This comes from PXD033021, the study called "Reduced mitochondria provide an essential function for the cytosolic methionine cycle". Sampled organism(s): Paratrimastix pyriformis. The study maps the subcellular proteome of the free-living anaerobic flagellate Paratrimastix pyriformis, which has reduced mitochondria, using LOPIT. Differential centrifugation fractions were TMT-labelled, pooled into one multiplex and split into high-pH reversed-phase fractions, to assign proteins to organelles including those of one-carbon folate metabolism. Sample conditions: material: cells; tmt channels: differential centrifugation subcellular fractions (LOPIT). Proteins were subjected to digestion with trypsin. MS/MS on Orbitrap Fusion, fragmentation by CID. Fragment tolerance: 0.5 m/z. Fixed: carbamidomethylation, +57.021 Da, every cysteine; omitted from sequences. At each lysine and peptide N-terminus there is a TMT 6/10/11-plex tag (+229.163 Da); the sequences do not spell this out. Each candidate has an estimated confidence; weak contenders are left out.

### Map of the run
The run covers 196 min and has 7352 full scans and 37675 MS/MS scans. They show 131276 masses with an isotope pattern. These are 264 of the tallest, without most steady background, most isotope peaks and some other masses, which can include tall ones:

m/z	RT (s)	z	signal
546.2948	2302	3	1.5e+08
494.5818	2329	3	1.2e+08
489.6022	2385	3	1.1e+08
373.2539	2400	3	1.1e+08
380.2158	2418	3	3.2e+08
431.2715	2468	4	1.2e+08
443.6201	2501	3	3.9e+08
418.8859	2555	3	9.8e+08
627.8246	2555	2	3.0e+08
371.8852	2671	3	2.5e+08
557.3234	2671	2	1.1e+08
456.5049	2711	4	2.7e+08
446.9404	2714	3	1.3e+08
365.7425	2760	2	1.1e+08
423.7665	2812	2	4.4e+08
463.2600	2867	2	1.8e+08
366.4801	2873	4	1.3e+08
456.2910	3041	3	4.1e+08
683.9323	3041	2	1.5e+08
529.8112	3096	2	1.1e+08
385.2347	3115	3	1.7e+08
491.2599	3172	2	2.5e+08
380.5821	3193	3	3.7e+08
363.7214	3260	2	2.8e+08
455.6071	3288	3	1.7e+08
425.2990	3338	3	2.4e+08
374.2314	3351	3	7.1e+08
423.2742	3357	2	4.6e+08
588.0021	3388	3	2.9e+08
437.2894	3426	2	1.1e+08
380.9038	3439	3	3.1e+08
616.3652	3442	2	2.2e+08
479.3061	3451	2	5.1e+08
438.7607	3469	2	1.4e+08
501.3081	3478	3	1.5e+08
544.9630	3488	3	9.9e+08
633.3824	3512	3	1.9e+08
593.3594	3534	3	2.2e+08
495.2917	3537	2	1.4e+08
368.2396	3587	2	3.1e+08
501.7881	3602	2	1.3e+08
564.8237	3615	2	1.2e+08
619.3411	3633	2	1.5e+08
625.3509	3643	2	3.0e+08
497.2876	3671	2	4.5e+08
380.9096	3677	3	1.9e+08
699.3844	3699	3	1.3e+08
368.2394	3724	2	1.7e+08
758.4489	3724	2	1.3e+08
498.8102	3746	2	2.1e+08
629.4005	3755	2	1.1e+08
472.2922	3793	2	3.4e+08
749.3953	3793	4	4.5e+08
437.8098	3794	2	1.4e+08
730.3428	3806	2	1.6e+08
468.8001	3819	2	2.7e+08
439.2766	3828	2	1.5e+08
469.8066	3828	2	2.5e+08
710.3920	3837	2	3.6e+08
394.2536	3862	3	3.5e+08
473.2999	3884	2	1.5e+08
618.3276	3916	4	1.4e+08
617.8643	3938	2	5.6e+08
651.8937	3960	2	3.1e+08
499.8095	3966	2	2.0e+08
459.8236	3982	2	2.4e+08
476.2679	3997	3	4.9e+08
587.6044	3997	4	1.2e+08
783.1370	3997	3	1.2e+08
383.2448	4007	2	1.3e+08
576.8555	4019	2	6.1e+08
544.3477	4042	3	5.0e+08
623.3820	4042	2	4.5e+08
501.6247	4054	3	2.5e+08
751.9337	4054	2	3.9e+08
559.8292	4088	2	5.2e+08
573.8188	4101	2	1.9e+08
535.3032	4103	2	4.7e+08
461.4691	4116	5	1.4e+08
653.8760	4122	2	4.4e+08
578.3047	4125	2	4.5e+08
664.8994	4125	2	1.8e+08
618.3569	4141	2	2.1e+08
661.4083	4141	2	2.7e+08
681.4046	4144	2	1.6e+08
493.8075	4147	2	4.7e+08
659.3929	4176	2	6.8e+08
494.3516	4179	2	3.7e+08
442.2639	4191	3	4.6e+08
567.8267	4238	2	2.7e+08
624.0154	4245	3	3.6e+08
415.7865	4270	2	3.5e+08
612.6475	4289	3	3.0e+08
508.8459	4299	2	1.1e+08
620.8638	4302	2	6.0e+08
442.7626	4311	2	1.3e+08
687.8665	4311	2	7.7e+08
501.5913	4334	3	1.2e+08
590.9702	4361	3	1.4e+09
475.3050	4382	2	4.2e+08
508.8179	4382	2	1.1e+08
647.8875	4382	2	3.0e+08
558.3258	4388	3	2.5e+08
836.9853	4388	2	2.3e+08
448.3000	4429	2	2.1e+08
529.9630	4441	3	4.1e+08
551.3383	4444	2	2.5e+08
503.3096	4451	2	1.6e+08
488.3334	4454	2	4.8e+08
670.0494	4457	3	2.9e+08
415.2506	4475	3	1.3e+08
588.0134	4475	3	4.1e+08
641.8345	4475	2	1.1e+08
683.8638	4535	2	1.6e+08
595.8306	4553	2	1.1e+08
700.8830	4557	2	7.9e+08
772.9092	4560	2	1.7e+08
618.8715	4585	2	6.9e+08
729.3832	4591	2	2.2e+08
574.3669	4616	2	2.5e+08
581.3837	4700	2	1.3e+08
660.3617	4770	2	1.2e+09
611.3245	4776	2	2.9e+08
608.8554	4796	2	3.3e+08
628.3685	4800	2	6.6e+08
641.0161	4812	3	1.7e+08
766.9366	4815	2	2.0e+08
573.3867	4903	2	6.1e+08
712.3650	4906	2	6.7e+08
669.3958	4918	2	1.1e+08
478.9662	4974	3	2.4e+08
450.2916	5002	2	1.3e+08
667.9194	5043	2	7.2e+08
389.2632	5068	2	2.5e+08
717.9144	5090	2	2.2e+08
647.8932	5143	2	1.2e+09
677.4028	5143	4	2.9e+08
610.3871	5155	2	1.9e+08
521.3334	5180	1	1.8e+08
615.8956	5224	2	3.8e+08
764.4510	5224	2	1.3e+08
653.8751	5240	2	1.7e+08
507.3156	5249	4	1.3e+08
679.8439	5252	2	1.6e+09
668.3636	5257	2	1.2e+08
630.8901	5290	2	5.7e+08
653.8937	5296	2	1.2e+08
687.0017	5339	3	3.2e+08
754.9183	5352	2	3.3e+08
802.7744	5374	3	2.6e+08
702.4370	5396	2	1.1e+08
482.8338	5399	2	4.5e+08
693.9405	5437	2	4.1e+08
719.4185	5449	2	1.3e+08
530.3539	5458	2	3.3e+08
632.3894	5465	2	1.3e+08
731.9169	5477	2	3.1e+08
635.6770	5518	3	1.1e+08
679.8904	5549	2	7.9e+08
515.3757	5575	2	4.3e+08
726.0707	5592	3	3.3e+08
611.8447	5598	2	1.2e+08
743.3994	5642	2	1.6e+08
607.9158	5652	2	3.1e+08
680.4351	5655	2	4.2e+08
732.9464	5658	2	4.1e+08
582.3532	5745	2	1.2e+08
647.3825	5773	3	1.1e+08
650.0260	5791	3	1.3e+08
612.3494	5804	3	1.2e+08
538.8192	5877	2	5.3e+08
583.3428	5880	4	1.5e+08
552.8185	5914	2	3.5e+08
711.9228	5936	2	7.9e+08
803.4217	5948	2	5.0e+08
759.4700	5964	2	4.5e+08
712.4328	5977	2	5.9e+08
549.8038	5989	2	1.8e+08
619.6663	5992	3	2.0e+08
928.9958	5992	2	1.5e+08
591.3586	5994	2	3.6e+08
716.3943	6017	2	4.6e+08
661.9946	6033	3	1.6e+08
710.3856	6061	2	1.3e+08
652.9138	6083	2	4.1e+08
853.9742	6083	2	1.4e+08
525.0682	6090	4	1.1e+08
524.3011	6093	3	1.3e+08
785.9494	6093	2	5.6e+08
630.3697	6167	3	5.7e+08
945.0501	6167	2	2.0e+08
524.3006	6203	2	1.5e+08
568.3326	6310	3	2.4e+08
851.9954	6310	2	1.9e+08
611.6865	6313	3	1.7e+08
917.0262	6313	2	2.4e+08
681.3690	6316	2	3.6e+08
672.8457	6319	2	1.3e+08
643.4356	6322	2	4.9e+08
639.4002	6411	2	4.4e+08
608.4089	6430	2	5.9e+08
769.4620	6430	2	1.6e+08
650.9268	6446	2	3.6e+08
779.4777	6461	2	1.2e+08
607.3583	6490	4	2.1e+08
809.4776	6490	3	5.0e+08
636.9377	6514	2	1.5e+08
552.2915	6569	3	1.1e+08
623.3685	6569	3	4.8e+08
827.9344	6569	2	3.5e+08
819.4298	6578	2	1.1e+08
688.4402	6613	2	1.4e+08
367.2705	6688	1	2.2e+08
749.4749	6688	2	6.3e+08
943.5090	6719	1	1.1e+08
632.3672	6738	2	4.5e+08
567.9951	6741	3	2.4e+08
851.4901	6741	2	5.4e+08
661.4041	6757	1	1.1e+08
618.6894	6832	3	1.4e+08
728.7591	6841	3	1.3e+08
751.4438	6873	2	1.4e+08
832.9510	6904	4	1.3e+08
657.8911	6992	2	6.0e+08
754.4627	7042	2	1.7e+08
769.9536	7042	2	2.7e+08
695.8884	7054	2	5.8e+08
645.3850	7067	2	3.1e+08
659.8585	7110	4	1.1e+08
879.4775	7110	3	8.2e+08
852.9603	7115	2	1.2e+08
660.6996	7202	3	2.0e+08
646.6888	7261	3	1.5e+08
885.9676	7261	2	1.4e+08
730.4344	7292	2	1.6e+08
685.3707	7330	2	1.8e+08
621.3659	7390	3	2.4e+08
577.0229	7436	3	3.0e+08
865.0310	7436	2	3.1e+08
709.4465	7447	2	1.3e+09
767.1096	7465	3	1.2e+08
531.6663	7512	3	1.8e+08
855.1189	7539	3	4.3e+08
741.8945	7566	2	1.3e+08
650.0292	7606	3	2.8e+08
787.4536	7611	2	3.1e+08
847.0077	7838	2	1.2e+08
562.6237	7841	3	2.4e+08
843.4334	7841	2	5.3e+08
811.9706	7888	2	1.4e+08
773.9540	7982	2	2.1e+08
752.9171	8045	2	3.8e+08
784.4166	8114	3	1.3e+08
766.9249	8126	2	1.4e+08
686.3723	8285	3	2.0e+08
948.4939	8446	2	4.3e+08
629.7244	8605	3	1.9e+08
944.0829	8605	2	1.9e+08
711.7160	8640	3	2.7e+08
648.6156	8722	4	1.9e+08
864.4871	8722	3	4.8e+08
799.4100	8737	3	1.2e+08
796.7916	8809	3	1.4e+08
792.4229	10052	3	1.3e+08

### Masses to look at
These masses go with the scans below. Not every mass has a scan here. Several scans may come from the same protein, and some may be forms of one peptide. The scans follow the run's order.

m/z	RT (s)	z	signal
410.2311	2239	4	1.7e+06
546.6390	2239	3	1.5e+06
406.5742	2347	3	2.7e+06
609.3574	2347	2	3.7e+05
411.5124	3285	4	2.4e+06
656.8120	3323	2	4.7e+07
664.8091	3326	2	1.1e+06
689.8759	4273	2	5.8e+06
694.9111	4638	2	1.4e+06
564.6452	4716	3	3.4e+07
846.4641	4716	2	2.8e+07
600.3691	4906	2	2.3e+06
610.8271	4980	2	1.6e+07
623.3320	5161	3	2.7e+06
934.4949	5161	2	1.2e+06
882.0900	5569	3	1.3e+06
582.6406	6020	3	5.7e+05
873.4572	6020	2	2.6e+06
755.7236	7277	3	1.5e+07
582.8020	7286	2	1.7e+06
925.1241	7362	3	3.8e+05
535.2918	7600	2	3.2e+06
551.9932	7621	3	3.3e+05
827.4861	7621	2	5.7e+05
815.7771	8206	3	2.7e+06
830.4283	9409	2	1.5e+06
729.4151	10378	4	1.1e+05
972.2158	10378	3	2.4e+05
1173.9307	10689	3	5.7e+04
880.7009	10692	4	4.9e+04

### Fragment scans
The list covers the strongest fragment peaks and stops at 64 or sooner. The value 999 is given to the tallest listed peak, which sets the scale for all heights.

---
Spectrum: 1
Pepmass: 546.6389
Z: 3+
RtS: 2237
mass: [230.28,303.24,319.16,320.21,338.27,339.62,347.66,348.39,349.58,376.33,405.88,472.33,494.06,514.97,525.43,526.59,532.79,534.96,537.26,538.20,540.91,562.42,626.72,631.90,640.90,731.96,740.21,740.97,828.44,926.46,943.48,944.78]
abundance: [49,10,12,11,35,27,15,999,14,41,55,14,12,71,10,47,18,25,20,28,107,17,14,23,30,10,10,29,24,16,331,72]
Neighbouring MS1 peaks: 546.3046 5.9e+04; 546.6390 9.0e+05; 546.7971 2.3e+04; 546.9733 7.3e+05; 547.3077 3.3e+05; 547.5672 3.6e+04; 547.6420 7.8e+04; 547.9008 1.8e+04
Explained peaks: 376.33 is y_1 +K; 348.39 is y_3^2 +YR; 828.44 is b_5; 943.48 is b_6 +D; 631.90 is b_8^2 +YR; 540.91 is precursor-H2O^3
Peptide call: RESPEDYRK
P(correct): 0.99
Protein: Endoplasmin (PAPYR_2601, A0ABQ8UPP2)

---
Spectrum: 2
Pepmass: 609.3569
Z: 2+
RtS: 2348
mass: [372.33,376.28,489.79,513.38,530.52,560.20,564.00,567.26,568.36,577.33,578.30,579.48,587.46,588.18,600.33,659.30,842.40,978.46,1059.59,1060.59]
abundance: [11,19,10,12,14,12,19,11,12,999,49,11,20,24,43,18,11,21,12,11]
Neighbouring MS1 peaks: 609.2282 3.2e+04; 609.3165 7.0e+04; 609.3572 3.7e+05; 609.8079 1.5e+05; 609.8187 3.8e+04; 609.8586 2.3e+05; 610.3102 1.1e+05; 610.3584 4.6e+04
Explained peaks: 376.28 is y_1 +K; 513.38 is y_2 +H; 587.46 is b_4-NH3; 600.33 is precursor-H2O^2
Peptide call: GIGM(+15.99)THK
P(correct): 0.90
Protein: Endoplasmin (PAPYR_2601, A0ABQ8UPP2)

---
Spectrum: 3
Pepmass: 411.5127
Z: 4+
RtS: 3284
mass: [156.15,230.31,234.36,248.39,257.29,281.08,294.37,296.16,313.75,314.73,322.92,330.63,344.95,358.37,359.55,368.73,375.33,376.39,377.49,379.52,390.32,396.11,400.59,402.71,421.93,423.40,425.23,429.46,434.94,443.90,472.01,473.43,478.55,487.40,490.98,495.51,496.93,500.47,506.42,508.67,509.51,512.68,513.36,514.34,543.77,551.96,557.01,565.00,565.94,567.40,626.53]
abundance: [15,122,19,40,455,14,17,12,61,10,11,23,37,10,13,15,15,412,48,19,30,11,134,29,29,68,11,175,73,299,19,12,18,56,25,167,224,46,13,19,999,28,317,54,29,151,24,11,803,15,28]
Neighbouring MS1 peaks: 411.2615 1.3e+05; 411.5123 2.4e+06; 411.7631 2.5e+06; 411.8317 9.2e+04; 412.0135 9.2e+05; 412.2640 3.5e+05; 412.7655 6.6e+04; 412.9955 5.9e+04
Explained peaks: 376.39 is y_1 +K; 513.36 is y_2 +H; 257.29 is y_2^2; 626.53 is y_3 +I; 429.46 is y_5^2 +TM; 344.95 is b_2^2 +KT; 443.90 is b_4^2 +PT; 509.51 is b_5^2 +M; 565.94 is b_6^2 +I; 495.51 is y_2-H2O; 377.49 is y_1+i; 514.34 is y_2+i
Peptide call: KTPTMIHK
P(correct): 0.99
Protein: Nucleolar GTP-binding protein 1 (PAPYR_7675, A0ABQ8UF03)

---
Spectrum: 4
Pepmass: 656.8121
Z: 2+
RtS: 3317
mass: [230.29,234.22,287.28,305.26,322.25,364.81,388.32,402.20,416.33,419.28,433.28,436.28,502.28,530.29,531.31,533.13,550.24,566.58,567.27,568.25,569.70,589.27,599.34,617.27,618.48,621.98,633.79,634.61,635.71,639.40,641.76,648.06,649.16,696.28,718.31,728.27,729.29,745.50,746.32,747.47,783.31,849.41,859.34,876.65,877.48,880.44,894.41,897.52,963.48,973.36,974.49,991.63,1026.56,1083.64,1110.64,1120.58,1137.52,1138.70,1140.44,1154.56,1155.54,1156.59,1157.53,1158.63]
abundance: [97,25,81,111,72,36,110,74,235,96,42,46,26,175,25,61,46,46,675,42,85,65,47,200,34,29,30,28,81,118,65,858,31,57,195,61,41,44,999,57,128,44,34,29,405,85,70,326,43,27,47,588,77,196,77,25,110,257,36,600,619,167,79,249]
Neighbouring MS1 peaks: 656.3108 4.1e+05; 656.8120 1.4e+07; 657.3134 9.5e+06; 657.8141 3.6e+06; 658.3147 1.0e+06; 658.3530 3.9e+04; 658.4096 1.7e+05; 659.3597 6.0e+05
Explained peaks: 322.25 is y_2 +FR; 436.28 is y_3 +N; 567.27 is y_4 +M; 696.28 is y_5 +E; 783.31 is y_6 +S; 897.52 is y_7 +N; 1026.56 is y_8 +E; 287.28 is b_1 +G; 416.33 is b_2 +E; 530.29 is b_3 +N; 617.27 is b_4 +S; 746.32 is b_5 +E; 877.48 is b_6 +M; 991.63 is b_7 +N; 1138.70 is b_8 +F; 305.26 is y_2-NH3; 419.28 is y_3-NH3; 550.24 is y_4-NH3; 880.44 is y_7-NH3; 599.34 is b_4-H2O; 728.27 is b_5-H2O; 859.34 is b_6-H2O; 973.36 is b_7-H2O; 974.49 is b_7-NH3; 1120.58 is b_8-H2O; 388.32 is a_2; 502.28 is a_3; 718.31 is a_5; 849.41 is a_6; 963.48 is a_7; 1110.64 is a_8; 648.06 is precursor-H2O^2; 531.31 is b_3+i; 568.25 is y_4+i; 747.47 is b_5+i
Peptide call: GENSEMNFR
P(correct): 0.99
Protein: Endoplasmin (PAPYR_2601, A0ABQ8UPP2)

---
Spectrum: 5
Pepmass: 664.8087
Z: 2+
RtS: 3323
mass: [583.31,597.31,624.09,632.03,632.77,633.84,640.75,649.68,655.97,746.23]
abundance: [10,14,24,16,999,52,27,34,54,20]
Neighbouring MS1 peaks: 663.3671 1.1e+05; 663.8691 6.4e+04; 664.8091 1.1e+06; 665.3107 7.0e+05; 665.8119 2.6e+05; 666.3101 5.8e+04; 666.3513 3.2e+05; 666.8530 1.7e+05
Explained peaks: 746.23 is b_5; 655.97 is precursor-H2O^2
Peptide call: GENSEM(+15.99)NFR
P(correct): 0.60
Could also be: another sequence or form 0.40
Protein: Endoplasmin (PAPYR_2601, A0ABQ8UPP2), if the peptide is right

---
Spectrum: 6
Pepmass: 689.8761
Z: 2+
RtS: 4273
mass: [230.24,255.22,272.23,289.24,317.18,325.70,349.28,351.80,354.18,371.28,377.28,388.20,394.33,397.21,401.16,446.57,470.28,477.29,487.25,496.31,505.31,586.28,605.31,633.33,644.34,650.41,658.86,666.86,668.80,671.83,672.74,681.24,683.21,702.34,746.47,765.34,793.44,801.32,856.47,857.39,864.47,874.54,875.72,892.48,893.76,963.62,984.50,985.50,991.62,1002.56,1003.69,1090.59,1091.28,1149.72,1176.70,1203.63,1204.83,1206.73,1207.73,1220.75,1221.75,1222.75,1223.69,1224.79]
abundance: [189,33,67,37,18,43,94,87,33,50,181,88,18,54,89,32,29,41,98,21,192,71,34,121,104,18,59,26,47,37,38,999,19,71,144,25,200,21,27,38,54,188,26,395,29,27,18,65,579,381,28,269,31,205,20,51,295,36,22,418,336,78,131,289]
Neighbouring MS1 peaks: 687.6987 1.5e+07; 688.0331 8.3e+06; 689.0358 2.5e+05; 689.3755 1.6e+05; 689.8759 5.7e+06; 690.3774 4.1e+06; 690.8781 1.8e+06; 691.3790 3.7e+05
Explained peaks: 289.24 is y_2 +NR; 388.20 is y_3 +V; 746.47 is y_6 +CVV; 874.54 is y_7 +Q; 1002.56 is y_8 +Q; 377.28 is b_1 +F; 505.31 is b_2 +Q; 633.33 is b_3 +Q; 793.44 is b_4 +C; 892.48 is b_5 +V; 991.62 is b_6 +V; 1090.59 is b_7 +V; 1204.83 is b_8 +N; 272.23 is y_2-NH3; 371.28 is y_3-NH3; 470.28 is y_4-NH3; 856.47 is y_7-H2O; 857.39 is y_7-NH3; 984.50 is y_8-H2O; 985.50 is y_8-NH3; 349.28 is a_1; 477.29 is a_2; 605.31 is a_3; 864.47 is a_5; 963.62 is a_6; 487.25 is y_4 or b_2-H2O; 681.24 is precursor-H2O^2; 875.72 is y_7+i; 1003.69 is y_8+i
Peptide call: FQQCVVVNR
P(correct): 0.99
Protein: Lysophospholipid acyltransferase LPEAT1 (PAPYR_812, A0ABQ8UUJ0)

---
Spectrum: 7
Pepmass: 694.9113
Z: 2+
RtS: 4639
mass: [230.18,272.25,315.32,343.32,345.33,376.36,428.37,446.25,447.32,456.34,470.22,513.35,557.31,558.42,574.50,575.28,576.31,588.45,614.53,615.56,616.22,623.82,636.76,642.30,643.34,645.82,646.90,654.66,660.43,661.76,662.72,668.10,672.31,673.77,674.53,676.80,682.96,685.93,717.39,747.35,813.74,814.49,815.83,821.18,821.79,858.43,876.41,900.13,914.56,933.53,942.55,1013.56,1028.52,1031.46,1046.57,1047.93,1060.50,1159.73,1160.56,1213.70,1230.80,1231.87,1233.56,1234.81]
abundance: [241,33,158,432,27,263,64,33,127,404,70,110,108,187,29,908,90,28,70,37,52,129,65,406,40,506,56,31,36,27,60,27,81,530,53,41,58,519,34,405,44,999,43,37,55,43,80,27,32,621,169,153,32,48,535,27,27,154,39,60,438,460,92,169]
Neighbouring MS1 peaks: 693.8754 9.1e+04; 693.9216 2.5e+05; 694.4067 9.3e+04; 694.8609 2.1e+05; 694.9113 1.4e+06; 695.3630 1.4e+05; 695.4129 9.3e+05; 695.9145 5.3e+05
Explained peaks: 376.36 is y_1 +K; 447.32 is y_2 +A; 575.28 is y_3 +Q; 747.35 is y_5 +GD; 876.41 is y_6 +E; 933.53 is y_7 +G; 1046.57 is y_8 +L; 343.32 is b_1 +L; 456.34 is b_2 +L; 513.35 is b_3 +G; 642.30 is b_4 +E; 814.49 is b_6 +GD; 942.55 is b_7 +Q; 1013.56 is b_8 +A; 557.31 is y_3-H2O; 558.42 is y_3-NH3; 672.31 is y_4-H2O; 858.43 is y_6-H2O; 1028.52 is y_8-H2O; 315.32 is a_1; 428.37 is a_2; 914.56 is a_7; 685.93 is precursor-H2O^2; 576.31 is y_3+i; 643.34 is b_4+i
Peptide call: LLGEGDQAK
P(correct): 0.99
Protein: Endoplasmin (PAPYR_2601, A0ABQ8UPP2)

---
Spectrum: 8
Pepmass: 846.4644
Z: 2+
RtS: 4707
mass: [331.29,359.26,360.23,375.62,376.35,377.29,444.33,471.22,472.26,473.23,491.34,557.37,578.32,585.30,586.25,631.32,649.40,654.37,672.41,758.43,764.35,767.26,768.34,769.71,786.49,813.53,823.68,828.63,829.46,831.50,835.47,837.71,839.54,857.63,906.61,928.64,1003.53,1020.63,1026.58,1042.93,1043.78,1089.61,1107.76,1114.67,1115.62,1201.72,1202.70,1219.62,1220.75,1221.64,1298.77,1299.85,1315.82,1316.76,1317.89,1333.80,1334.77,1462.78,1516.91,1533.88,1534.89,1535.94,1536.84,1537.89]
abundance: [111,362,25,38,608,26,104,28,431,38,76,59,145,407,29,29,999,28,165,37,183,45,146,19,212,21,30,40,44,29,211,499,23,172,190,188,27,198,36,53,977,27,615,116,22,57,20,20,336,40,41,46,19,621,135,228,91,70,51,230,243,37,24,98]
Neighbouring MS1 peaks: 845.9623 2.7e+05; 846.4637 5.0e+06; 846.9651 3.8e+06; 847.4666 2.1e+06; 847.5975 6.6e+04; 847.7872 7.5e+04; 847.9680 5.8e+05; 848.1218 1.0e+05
Explained peaks: 376.35 is y_1 +K; 491.34 is y_2 +D; 578.32 is y_3 +S; 649.40 is y_4 +A; 764.35 is y_5 +D; 835.47 is y_6 +A; 906.61 is y_7 +A; 1020.63 is y_8 +N; 1107.76 is y_9 +S; 1220.75 is y_10 +I; 1333.80 is y_11 +I; 359.26 is b_1 +E; 472.26 is b_2 +I; 585.30 is b_3 +I; 672.41 is b_4 +S; 786.49 is b_5 +N; 857.63 is b_6 +A; 928.64 is b_7 +A; 1043.78 is b_8 +D; 1114.67 is b_9 +A; 1201.72 is b_10 +S; 1316.76 is b_11 +D; 1003.53 is y_8-NH3; 1089.61 is y_9-H2O; 1315.82 is y_11-H2O; 654.37 is b_4-H2O; 839.54 is b_6-H2O; 1026.58 is b_8-NH3; 1298.77 is b_11-H2O; 331.29 is a_1; 444.33 is a_2; 557.37 is a_3; 837.71 is precursor-H2O^2; 360.23 is b_1+i; 377.29 is y_1+i; 473.23 is b_2+i; 586.25 is b_3+i; 1115.62 is b_9+i; 1221.64 is y_10+i; 1317.89 is b_11+i; 1334.77 is y_11+i
Peptide call: EIISNAADASDK
P(correct): 0.99
Protein: Endoplasmin (PAPYR_2601, A0ABQ8UPP2)

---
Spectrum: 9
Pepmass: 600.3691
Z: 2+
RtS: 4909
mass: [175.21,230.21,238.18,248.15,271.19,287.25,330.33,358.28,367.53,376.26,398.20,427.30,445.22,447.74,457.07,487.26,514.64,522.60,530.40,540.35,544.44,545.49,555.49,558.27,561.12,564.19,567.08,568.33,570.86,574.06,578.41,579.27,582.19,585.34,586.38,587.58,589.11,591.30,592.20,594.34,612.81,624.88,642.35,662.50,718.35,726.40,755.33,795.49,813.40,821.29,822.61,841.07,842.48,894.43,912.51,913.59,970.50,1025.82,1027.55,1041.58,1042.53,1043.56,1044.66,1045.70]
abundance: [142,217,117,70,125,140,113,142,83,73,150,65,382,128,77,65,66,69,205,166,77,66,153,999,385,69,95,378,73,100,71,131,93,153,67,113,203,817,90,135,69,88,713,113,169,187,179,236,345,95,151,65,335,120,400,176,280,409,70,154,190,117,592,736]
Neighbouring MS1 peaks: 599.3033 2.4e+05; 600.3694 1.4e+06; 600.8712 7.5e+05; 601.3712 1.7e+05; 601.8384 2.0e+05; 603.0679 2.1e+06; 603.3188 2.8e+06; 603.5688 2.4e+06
Explained peaks: 175.21 is y_1 +R; 642.35 is y_6; 755.33 is y_7 +I; 842.48 is y_8 +S; 287.25 is b_1 +G; 358.28 is b_2 +A; 445.22 is b_3 +S; 558.27 is b_4 +I; 726.40 is b_6 +PA; 813.40 is b_7 +S; 912.51 is b_8 +V; 271.19 is y_2-NH3; 427.30 is b_3-H2O; 540.35 is b_4-H2O; 795.49 is b_7-H2O; 894.43 is b_8-H2O; 330.33 is a_2; 530.40 is a_4; 591.30 is precursor-H2O^2
Peptide call: GASIPASVLR
P(correct): 0.99
Protein: Nucleolar GTP-binding protein 1 (PAPYR_7675, A0ABQ8UF03)

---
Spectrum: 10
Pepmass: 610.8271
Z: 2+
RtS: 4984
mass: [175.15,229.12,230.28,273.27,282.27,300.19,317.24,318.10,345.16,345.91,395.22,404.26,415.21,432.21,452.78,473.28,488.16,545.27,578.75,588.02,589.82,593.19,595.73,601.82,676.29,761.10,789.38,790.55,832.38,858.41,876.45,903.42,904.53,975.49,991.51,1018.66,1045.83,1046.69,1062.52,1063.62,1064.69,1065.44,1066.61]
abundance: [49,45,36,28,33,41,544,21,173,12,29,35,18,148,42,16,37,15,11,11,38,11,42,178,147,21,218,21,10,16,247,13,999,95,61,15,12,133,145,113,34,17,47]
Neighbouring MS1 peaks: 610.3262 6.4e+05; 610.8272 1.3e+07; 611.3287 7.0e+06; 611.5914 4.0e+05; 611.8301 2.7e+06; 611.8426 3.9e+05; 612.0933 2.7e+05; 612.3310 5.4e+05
Explained peaks: 175.15 is y_1 +R; 273.27 is y_5^2; 789.38 is y_7 +PF; 395.22 is y_7^2; 876.45 is y_8 +S; 345.16 is b_1 +D; 676.29 is b_4 +SPF; 904.53 is b_6 +LD; 975.49 is b_7 +A; 1046.69 is b_8 +A; 229.12 is y_2-NH3; 300.19 is y_3-NH3; 858.41 is y_8-H2O; 404.26 is a_2; 317.24 is a_1 or y_3; 432.21 is b_2 or y_4; 601.82 is precursor-H2O^2; 790.55 is y_7+i
Peptide call: DSPFLDAAR
P(correct): 0.99
Protein: Endoplasmin (PAPYR_2601, A0ABQ8UPP2)

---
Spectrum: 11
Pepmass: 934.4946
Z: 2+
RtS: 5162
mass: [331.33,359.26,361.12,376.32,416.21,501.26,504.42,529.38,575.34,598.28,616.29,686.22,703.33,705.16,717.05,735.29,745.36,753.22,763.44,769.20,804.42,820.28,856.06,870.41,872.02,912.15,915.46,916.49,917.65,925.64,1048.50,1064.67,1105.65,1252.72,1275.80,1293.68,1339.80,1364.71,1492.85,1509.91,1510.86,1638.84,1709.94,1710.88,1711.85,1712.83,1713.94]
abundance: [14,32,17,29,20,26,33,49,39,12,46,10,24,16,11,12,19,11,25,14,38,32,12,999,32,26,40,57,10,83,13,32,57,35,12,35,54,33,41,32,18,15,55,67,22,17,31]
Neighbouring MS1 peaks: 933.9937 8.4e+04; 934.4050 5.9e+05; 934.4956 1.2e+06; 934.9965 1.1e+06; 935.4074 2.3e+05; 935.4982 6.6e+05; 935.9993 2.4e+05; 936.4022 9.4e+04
Explained peaks: 376.32 is y_1 +K; 504.42 is y_2 +Q; 575.34 is y_3 +A; 804.42 is y_5 +TQ; 1105.65 is y_8 +GDE; 1252.72 is y_9 +F; 1339.80 is y_10 +S; 1509.91 is y_12 +GL; 529.38 is b_3 +EGL; 616.29 is b_4 +S; 763.44 is b_5 +F; 1064.67 is b_8 +GDE; 1293.68 is b_10 +TQ; 1364.71 is b_11 +A; 915.46 is y_6-H2O; 916.49 is y_6-NH3; 501.26 is a_3; 925.64 is precursor-H2O^2; 1510.86 is y_12+i
Peptide call: EGLSFGDETQAQK
P(correct): 0.99
Protein: Endoplasmin (PAPYR_2601, A0ABQ8UPP2)

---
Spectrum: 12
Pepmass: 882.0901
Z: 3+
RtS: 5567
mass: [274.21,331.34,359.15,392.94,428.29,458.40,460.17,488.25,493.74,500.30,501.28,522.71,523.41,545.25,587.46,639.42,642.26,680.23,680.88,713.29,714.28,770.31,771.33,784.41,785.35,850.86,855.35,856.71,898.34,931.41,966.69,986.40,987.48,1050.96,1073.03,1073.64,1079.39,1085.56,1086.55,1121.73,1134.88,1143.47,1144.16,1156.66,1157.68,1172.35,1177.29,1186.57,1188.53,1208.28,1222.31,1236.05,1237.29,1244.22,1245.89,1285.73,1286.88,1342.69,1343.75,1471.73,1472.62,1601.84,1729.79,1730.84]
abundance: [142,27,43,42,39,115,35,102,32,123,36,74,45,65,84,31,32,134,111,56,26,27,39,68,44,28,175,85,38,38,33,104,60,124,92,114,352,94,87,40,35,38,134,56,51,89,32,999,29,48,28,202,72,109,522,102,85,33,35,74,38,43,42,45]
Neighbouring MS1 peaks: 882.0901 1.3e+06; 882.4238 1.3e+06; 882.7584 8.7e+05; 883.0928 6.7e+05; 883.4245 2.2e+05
Explained peaks: 274.21 is y_2 +VR; 500.30 is y_4 +PE; 458.40 is y_8^2; 522.71 is y_9^2 +E; 587.46 is y_10^2 +E; 680.23 is y_12^2 +GE; 931.41 is y_17^2; 966.69 is y_18^2 +A; 1050.96 is y_20^2 +PA; 1079.39 is y_21^2 +G; 1143.47 is y_22^2 +E; 359.15 is b_1 +E; 488.25 is b_2 +E; 545.25 is b_3 +G; 642.26 is b_4 +P; 713.29 is b_5 +A; 784.41 is b_6 +A; 855.35 is b_7 +A; 986.40 is b_8 +M; 1085.56 is b_9 +V; 1156.66 is b_10 +A; 1285.73 is b_11 +E; 1342.69 is b_12 +G; 1471.73 is b_13 +E; 1729.79 is b_15 +EE; 1073.03 is b_19^2; 1121.73 is b_20^2 +P; 1236.05 is b_22^2 +EV; 639.42 is y_5-NH3; 770.31 is y_6-NH3; 771.33 is y_14-H2O^2; 331.34 is a_1; 501.28 is y_4+i; 714.28 is b_5+i; 785.35 is b_6+i; 987.48 is b_8+i; 1157.68 is b_10+i; 1286.88 is b_11+i; 1343.75 is b_12+i; 1472.62 is b_13+i; 1730.84 is b_15+i
Peptide call: EEGPAAAMVAEGEEEGAMRPEVR
P(correct): 0.99
Protein: Nucleolar GTP-binding protein 1 (PAPYR_7675, A0ABQ8UF03)

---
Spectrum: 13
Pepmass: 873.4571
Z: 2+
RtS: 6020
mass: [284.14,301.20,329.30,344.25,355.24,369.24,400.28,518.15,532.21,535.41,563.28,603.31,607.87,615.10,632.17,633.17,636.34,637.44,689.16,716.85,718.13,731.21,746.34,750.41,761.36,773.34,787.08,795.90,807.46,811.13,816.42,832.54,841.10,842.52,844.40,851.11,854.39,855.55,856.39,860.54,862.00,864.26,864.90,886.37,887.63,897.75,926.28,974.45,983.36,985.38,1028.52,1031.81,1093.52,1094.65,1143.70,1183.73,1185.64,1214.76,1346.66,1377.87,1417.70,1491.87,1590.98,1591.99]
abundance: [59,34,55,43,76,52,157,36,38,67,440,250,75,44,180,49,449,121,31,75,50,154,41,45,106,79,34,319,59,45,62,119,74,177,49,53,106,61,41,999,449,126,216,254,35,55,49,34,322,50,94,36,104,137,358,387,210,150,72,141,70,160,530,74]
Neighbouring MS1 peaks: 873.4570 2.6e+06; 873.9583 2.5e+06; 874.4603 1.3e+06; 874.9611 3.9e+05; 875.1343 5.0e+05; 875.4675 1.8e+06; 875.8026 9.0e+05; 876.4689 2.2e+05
Explained peaks: 369.24 is y_3 +NVH; 532.21 is y_4 +Y; 603.31 is y_5 +A; 886.37 is y_8 +PAD; 985.38 is y_9 +V; 1183.73 is y_11 +PT; 1346.66 is y_12 +Y; 1417.70 is y_13 +A; 329.30 is b_1 +V; 400.28 is b_2 +A; 563.28 is b_3 +Y; 761.36 is b_5 +PT; 860.54 is b_6 +V; 1028.52 is b_8 +PA; 1143.70 is b_9 +D; 1214.76 is b_10 +A; 1377.87 is b_11 +Y; 1491.87 is b_12 +N; 1590.98 is b_13 +V; 842.52 is b_6-H2O; 301.20 is a_1; 535.41 is a_3; 832.54 is a_6; 864.26 is precursor-H2O^2; 1591.99 is b_13+i
Peptide call: VAYPTVPADAYNVH
P(correct): 0.99
Protein: Lysophospholipid acyltransferase LPEAT1 (PAPYR_812, A0ABQ8UUJ0)

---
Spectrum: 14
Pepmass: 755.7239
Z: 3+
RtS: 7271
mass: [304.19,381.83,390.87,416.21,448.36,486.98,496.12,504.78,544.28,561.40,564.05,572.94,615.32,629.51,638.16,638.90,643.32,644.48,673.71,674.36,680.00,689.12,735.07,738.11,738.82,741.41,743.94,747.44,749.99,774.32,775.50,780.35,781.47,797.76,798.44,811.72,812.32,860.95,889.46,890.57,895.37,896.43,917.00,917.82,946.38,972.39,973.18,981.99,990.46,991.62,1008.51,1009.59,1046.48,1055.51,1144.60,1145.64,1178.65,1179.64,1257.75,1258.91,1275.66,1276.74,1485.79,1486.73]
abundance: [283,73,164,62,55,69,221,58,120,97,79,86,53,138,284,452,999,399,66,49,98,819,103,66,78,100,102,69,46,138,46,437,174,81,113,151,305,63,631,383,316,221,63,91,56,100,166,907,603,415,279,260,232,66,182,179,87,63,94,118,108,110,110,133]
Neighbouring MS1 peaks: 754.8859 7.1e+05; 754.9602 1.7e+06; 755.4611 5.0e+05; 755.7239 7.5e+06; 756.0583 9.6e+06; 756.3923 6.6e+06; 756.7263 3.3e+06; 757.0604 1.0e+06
Explained peaks: 304.19 is y_2 +ER; 780.35 is y_6; 390.87 is y_6^2; 895.37 is y_7 +D; 448.36 is y_7^2; 1008.51 is y_8 +L; 504.78 is y_8^2; 561.40 is y_9^2 +I; 1178.65 is y_10 +G; 1275.66 is y_11 +P; 638.16 is y_11^2; 689.12 is y_12^2 +T; 416.21 is b_1 +W; 544.28 is b_2 +Q; 774.32 is b_4 +VM; 889.46 is b_5 +D; 990.46 is b_6 +T; 1144.60 is b_8 +PG; 572.94 is b_8^2; 1257.75 is b_9 +I; 1485.79 is b_11 +LD; 981.99 is b_15^2; 1046.48 is b_16^2 +E; 680.00 is y_12-H2O^2; 615.32 is a_3; 629.51 is b_9^2 or y_11-H2O^2; 643.32 is y_5 or b_3; 811.72 is y_14^2 or b_12^2; 972.39 is b_6-H2O or b_15-H2O^2; 749.99 is precursor-H2O^3; 775.50 is b_4+i; 781.47 is y_6+i; 890.57 is b_5+i; 896.43 is y_7+i; 991.62 is b_6+i; 1179.64 is y_10+i
Peptide call: WQVMDTPGILDHPLEER
P(correct): 0.99
Protein: Nucleolar GTP-binding protein 1 (PAPYR_7675, A0ABQ8UF03)

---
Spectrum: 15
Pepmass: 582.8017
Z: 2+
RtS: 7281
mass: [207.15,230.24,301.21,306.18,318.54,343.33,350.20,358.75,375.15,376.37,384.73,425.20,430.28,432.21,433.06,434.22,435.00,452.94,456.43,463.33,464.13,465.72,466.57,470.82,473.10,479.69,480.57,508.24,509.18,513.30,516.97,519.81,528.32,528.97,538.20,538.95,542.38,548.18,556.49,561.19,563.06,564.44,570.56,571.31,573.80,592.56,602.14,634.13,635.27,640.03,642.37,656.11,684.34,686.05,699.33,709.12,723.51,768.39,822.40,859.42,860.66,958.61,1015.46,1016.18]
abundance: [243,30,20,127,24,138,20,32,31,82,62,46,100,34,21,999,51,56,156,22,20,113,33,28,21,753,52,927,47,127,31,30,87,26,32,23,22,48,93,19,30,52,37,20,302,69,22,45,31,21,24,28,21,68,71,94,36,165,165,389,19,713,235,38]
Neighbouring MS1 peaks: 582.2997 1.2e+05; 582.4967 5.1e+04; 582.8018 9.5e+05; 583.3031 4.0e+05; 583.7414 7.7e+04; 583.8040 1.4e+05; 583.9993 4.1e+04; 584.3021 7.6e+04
Explained peaks: 207.15 is y_2 +GM; 306.18 is y_3 +V; 709.12 is y_7; 822.40 is y_8 +I; 343.33 is b_1 +I; 456.43 is b_2 +I; 513.30 is b_3 +G; 699.33 is b_5 +AD; 859.42 is b_6 +C; 958.61 is b_7 +V; 1015.46 is b_8 +G; 556.49 is a_4; 573.80 is precursor-H2O^2
Peptide call: IIGADCVGM
P(correct): 0.99
Protein: Purine nucleoside phosphorylase (PAPYR_1748, A0ABQ8UR69)

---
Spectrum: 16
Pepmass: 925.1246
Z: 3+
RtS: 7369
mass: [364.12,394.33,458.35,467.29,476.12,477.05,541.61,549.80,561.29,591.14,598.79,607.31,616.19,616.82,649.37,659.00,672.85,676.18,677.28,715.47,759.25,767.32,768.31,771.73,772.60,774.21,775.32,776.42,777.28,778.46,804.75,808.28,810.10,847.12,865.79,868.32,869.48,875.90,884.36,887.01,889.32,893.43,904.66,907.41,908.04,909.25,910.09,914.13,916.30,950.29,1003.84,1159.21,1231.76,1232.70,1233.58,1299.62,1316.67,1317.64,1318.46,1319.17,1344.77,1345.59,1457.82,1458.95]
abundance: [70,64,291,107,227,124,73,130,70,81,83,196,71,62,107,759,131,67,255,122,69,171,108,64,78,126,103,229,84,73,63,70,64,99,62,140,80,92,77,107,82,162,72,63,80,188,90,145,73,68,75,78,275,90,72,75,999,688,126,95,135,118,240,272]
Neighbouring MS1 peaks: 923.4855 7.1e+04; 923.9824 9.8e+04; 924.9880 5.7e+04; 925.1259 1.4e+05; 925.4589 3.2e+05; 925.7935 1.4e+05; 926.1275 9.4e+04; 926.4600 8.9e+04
Explained peaks: 561.29 is y_5; 1316.67 is y_12; 659.00 is y_12^2; 715.47 is y_13^2 +I; 458.35 is b_2 +DL; 767.32 is b_5 +PPD; 868.32 is b_6 +T; 1231.76 is b_9 +TFD; 1344.77 is b_10 +L; 1457.82 is b_11 +I; 887.01 is b_14^2 +PMS; 1299.62 is y_12-NH3; 768.31 is b_5+i; 869.48 is b_6+i; 1232.70 is b_9+i; 1317.64 is y_12+i; 1345.59 is b_10+i; 1458.95 is b_11+i
Peptide call: DLPPDTTFDLIPMSSHSEEGVTR
P(correct): 0.90
Protein: Nucleolar GTP-binding protein 1 (PAPYR_7675, A0ABQ8UF03)

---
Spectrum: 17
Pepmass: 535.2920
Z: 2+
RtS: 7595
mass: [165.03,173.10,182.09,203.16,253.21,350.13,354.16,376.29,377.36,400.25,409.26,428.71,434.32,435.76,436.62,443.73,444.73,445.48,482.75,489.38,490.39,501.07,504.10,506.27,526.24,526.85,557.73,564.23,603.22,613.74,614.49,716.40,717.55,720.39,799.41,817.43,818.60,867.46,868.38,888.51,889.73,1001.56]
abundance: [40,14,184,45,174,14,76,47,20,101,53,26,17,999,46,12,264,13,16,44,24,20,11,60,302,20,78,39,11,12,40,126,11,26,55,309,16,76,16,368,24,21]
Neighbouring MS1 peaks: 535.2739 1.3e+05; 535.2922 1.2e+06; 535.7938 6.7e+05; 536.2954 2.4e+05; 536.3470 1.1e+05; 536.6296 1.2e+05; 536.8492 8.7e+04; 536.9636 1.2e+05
Explained peaks: 182.09 is y_1 +Y; 253.21 is y_2 +A; 354.16 is y_3 +T; 564.23 is y_5 +PL; 506.27 is b_2 +FE; 716.40 is b_4 +PL; 817.43 is b_5 +T; 888.51 is b_6 +A; 165.03 is y_1-NH3; 799.41 is b_5-H2O; 526.24 is precursor-H2O^2; 717.55 is b_4+i; 818.60 is b_5+i
Peptide call: FEPLTAY
P(correct): 0.99
Protein: Endoplasmin (PAPYR_2601, A0ABQ8UPP2)

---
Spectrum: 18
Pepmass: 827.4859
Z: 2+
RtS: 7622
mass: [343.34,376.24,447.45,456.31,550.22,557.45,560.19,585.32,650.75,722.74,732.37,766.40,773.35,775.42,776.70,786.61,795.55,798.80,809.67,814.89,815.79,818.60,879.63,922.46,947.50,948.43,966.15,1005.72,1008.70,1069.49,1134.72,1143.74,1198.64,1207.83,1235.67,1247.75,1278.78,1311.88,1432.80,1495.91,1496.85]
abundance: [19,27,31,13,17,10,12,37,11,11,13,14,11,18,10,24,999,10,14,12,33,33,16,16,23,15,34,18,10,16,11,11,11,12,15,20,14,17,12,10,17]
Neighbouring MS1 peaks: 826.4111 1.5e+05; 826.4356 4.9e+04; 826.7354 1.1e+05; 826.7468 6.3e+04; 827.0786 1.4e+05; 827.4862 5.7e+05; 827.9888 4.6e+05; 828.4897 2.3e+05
Explained peaks: 376.24 is y_1 +K; 447.45 is y_2 +A; 585.32 is b_3 +ILE; 818.60 is precursor-H2O^2
Peptide call: ILEM(+15.99)FSQIAK
P(correct): 0.99
Protein: Endoplasmin (PAPYR_2601, A0ABQ8UPP2)

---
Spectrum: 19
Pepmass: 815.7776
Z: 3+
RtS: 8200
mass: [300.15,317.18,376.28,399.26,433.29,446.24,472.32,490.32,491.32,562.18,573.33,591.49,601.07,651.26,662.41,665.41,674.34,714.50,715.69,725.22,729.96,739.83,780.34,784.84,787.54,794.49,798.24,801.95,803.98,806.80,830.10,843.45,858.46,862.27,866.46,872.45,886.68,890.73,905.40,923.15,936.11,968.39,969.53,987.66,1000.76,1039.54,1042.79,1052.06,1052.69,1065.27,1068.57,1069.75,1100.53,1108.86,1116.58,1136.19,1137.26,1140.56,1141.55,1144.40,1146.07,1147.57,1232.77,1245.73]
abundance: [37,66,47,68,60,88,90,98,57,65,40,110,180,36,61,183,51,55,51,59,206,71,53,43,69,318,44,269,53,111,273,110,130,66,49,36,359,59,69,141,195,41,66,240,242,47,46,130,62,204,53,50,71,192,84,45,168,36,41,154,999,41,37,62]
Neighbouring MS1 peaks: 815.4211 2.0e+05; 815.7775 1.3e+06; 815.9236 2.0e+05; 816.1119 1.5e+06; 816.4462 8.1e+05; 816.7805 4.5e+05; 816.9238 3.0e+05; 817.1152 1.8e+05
Explained peaks: 317.18 is y_3 +AAR; 446.24 is y_4 +E; 674.34 is y_6 +VE; 787.54 is y_7 +L; 858.46 is y_8 +A; 1116.58 is y_10 +EE; 1245.73 is y_11 +E; 801.95 is y_12^2 +K; 866.46 is y_13^2 +E; 923.15 is y_14^2 +L; 1052.06 is y_16^2 +EE; 472.32 is b_2 +LE; 714.50 is b_4 +EL; 843.45 is b_5 +E; 601.07 is b_6^2 +K; 665.41 is b_7^2 +E; 729.96 is b_8^2 +E; 794.49 is b_9^2 +E; 830.10 is b_10^2 +A; 886.68 is b_11^2 +L; 936.11 is b_12^2 +V; 1000.76 is b_13^2 +E; 1065.27 is b_14^2 +E; 1100.53 is b_15^2 +A; 1136.19 is b_16^2 +A; 300.15 is y_3-NH3; 969.53 is y_9-H2O; 573.33 is a_3; 987.66 is y_15^2 or y_9
Peptide call: LEELEKEEEALVEEAAR
P(correct): 0.99
Protein: Nucleolar GTP-binding protein 1 (PAPYR_7675, A0ABQ8UF03)

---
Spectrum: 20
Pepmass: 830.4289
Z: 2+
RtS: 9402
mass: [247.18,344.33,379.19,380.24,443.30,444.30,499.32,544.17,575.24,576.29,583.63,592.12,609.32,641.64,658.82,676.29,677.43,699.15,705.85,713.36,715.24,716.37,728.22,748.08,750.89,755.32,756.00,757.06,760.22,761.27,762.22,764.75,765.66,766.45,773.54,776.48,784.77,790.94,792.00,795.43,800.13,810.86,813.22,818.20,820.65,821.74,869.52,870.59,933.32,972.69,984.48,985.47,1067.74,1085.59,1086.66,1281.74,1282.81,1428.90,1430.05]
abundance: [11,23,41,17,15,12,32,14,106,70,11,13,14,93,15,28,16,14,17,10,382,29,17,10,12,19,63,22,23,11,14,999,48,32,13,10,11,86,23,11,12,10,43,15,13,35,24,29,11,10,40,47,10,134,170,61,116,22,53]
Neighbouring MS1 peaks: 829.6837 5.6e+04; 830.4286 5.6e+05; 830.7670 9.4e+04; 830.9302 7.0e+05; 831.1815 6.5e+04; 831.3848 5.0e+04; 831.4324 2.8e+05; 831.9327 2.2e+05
Explained peaks: 379.19 is y_3 +FVN; 575.24 is y_5 +PV; 676.29 is y_6 +T; 869.52 is b_5; 984.48 is b_6 +D; 1085.59 is b_7 +T; 1281.74 is b_9 +PV; 1428.90 is b_10 +F
Peptide call: YSEFLDTPVFVN
P(correct): 0.99
Protein: Endoplasmin (PAPYR_2601, A0ABQ8UPP2)

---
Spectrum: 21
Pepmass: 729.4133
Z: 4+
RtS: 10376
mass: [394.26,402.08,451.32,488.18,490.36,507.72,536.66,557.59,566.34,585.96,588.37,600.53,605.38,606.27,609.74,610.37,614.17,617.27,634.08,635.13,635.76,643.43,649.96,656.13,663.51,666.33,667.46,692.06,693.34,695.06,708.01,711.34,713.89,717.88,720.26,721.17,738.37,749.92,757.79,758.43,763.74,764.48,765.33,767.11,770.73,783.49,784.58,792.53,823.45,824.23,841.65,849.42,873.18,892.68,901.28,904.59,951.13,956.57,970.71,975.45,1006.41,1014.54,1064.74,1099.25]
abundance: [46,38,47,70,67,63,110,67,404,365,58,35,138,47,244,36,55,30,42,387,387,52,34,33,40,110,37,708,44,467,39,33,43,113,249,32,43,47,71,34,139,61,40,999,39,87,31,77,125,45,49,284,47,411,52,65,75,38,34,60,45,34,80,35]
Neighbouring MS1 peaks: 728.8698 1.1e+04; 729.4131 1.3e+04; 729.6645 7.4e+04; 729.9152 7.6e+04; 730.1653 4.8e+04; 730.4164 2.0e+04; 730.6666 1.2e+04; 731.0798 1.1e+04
Explained peaks: 490.36 is y_2 +NK; 605.38 is y_3 +D; 904.59 is y_6 +N(+0.98)AI; 975.45 is y_7 +A; 566.34 is y_9^2 +GV; 609.74 is y_10^2 +S; 666.33 is y_11^2 +L; 695.06 is y_12^2 +G; 738.37 is y_13^2 +S; 767.11 is y_14^2 +G; 823.45 is y_15^2 +L; 873.18 is y_16^2 +V; 951.13 is y_18^2 +GV; 1014.54 is b_8; 585.96 is b_10^2 +GV; 692.06 is b_12^2 +VL; 720.26 is b_13^2 +G; 763.74 is b_14^2 +S; 849.42 is b_16^2 +GL; 892.68 is b_17^2 +S; 783.49 is b_15-H2O^2; 606.27 is y_3+i
Peptide call: YSGPAPVLGVVLGSGLSGVAN(+0.98)AIDNK
P(correct): 0.90
Protein: Purine nucleoside phosphorylase (PAPYR_1748, A0ABQ8UR69)

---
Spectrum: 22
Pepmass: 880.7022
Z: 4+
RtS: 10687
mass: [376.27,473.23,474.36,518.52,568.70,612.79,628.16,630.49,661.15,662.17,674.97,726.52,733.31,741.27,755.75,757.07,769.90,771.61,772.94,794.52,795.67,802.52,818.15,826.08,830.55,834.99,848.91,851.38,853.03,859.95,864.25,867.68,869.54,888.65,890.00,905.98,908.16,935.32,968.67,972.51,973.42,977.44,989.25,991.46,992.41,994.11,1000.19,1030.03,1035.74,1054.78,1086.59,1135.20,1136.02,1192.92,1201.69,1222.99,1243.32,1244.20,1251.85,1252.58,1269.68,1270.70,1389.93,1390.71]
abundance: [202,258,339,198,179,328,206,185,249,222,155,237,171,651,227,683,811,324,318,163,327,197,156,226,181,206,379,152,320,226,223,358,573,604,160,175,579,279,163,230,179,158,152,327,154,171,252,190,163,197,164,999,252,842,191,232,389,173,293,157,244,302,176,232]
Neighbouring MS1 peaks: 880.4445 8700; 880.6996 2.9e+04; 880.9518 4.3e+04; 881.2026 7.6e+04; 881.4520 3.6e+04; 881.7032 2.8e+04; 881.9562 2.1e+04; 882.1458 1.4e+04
Explained peaks: 376.27 is y_1 +K; 612.79 is y_8^2; 726.52 is y_10^2 +QV; 769.90 is y_11^2 +S; 908.16 is y_13^2 +YL; 972.51 is y_14^2 +E; 1030.03 is y_15^2 +D; 1086.59 is y_16^2 +L; 1135.20 is y_17^2 +P; 1192.92 is y_18^2 +D; 795.67 is y_18^3; 1243.32 is y_19^2 +T; 888.65 is b_6; 1035.74 is b_7 +F; 1251.85 is b_9 +TD; 935.32 is b_14^2; 991.46 is b_15^2 +L
Peptide call: GIEVLFFTDPLDEYLSQVM(+15.99)GQYESHK
P(correct): 0.99
Protein: Endoplasmin (PAPYR_2601, A0ABQ8UPP2)

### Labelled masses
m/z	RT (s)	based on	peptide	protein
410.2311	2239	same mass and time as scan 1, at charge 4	RESPEDYRK	Endoplasmin (A0ABQ8UPP2)
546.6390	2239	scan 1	RESPEDYRK	Endoplasmin (A0ABQ8UPP2)
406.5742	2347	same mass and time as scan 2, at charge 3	GIGM(+15.99)THK	Endoplasmin (A0ABQ8UPP2)
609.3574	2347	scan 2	GIGM(+15.99)THK	Endoplasmin (A0ABQ8UPP2)
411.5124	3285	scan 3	KTPTMIHK	Nucleolar GTP-binding protein 1 (A0ABQ8UF03)
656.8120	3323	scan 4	GENSEMNFR	Endoplasmin (A0ABQ8UPP2)
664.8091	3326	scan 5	GENSEM(+15.99)NFR (uncertain)	Endoplasmin (A0ABQ8UPP2), if the peptide is right
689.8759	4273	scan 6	FQQCVVVNR	Lysophospholipid acyltransferase LPEAT1 (A0ABQ8UUJ0)
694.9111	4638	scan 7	LLGEGDQAK	Endoplasmin (A0ABQ8UPP2)
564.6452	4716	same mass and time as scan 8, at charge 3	EIISNAADASDK	Endoplasmin (A0ABQ8UPP2)
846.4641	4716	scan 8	EIISNAADASDK	Endoplasmin (A0ABQ8UPP2)
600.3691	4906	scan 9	GASIPASVLR	Nucleolar GTP-binding protein 1 (A0ABQ8UF03)
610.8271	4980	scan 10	DSPFLDAAR	Endoplasmin (A0ABQ8UPP2)
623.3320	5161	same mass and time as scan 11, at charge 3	EGLSFGDETQAQK	Endoplasmin (A0ABQ8UPP2)
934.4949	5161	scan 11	EGLSFGDETQAQK	Endoplasmin (A0ABQ8UPP2)
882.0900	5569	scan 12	EEGPAAAMVAEGEEEGAMRPEVR	Nucleolar GTP-binding protein 1 (A0ABQ8UF03)
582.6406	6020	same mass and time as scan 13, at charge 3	VAYPTVPADAYNVH	Lysophospholipid acyltransferase LPEAT1 (A0ABQ8UUJ0)
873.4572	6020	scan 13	VAYPTVPADAYNVH	Lysophospholipid acyltransferase LPEAT1 (A0ABQ8UUJ0)
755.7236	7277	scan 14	WQVMDTPGILDHPLEER	Nucleolar GTP-binding protein 1 (A0ABQ8UF03)
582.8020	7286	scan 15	IIGADCVGM	Purine nucleoside phosphorylase (A0ABQ8UR69)
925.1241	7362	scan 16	DLPPDTTFDLIPMSSHSEEGVTR	Nucleolar GTP-binding protein 1 (A0ABQ8UF03)
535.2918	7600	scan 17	FEPLTAY	Endoplasmin (A0ABQ8UPP2)
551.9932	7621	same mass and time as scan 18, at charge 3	ILEM(+15.99)FSQIAK	Endoplasmin (A0ABQ8UPP2)
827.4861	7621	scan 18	ILEM(+15.99)FSQIAK	Endoplasmin (A0ABQ8UPP2)
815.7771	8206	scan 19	LEELEKEEEALVEEAAR	Nucleolar GTP-binding protein 1 (A0ABQ8UF03)
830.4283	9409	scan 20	YSEFLDTPVFVN	Endoplasmin (A0ABQ8UPP2)
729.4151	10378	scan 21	YSGPAPVLGVVLGSGLSGVAN(+0.98)AIDNK	Purine nucleoside phosphorylase (A0ABQ8UR69)
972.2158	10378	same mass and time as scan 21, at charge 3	YSGPAPVLGVVLGSGLSGVAN(+0.98)AIDNK	Purine nucleoside phosphorylase (A0ABQ8UR69)
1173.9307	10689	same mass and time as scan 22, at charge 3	GIEVLFFTDPLDEYLSQVM(+15.99)GQYESHK	Endoplasmin (A0ABQ8UPP2)
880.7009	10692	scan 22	GIEVLFFTDPLDEYLSQVM(+15.99)GQYESHK	Endoplasmin (A0ABQ8UPP2)

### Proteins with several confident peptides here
- Scans 1, 2, 4, 7, 8, 10, 11, 17, 18, 20 and 22: 11 peptides of Endoplasmin (PAPYR_2601, A0ABQ8UPP2). These scans cover residues 55-66, 77-85, 105-111, 265-276, 369-377, 459-477, 545-553, 556-581, 588-600 and 610-616 of its 706 residues. Scan 5 may belong here too.
- Scans 3, 9, 12, 14, 16 and 19: 6 peptides of Nucleolar GTP-binding protein 1 (PAPYR_7675, A0ABQ8UF03). These scans cover residues 29-36, 217-233, 312-334, 411-420, 423-445 and 501-517 of its 735 residues.
- Scans 6 and 13: 2 peptides of Lysophospholipid acyltransferase LPEAT1 (PAPYR_812, A0ABQ8UUJ0). These scans cover residues 185-193 and 349-362 of its 426 residues.
- Scans 15 and 21: 2 peptides of Purine nucleoside phosphorylase (PAPYR_1748, A0ABQ8UR69). These scans cover residues 25-50 and 217-225 of its 291 residues.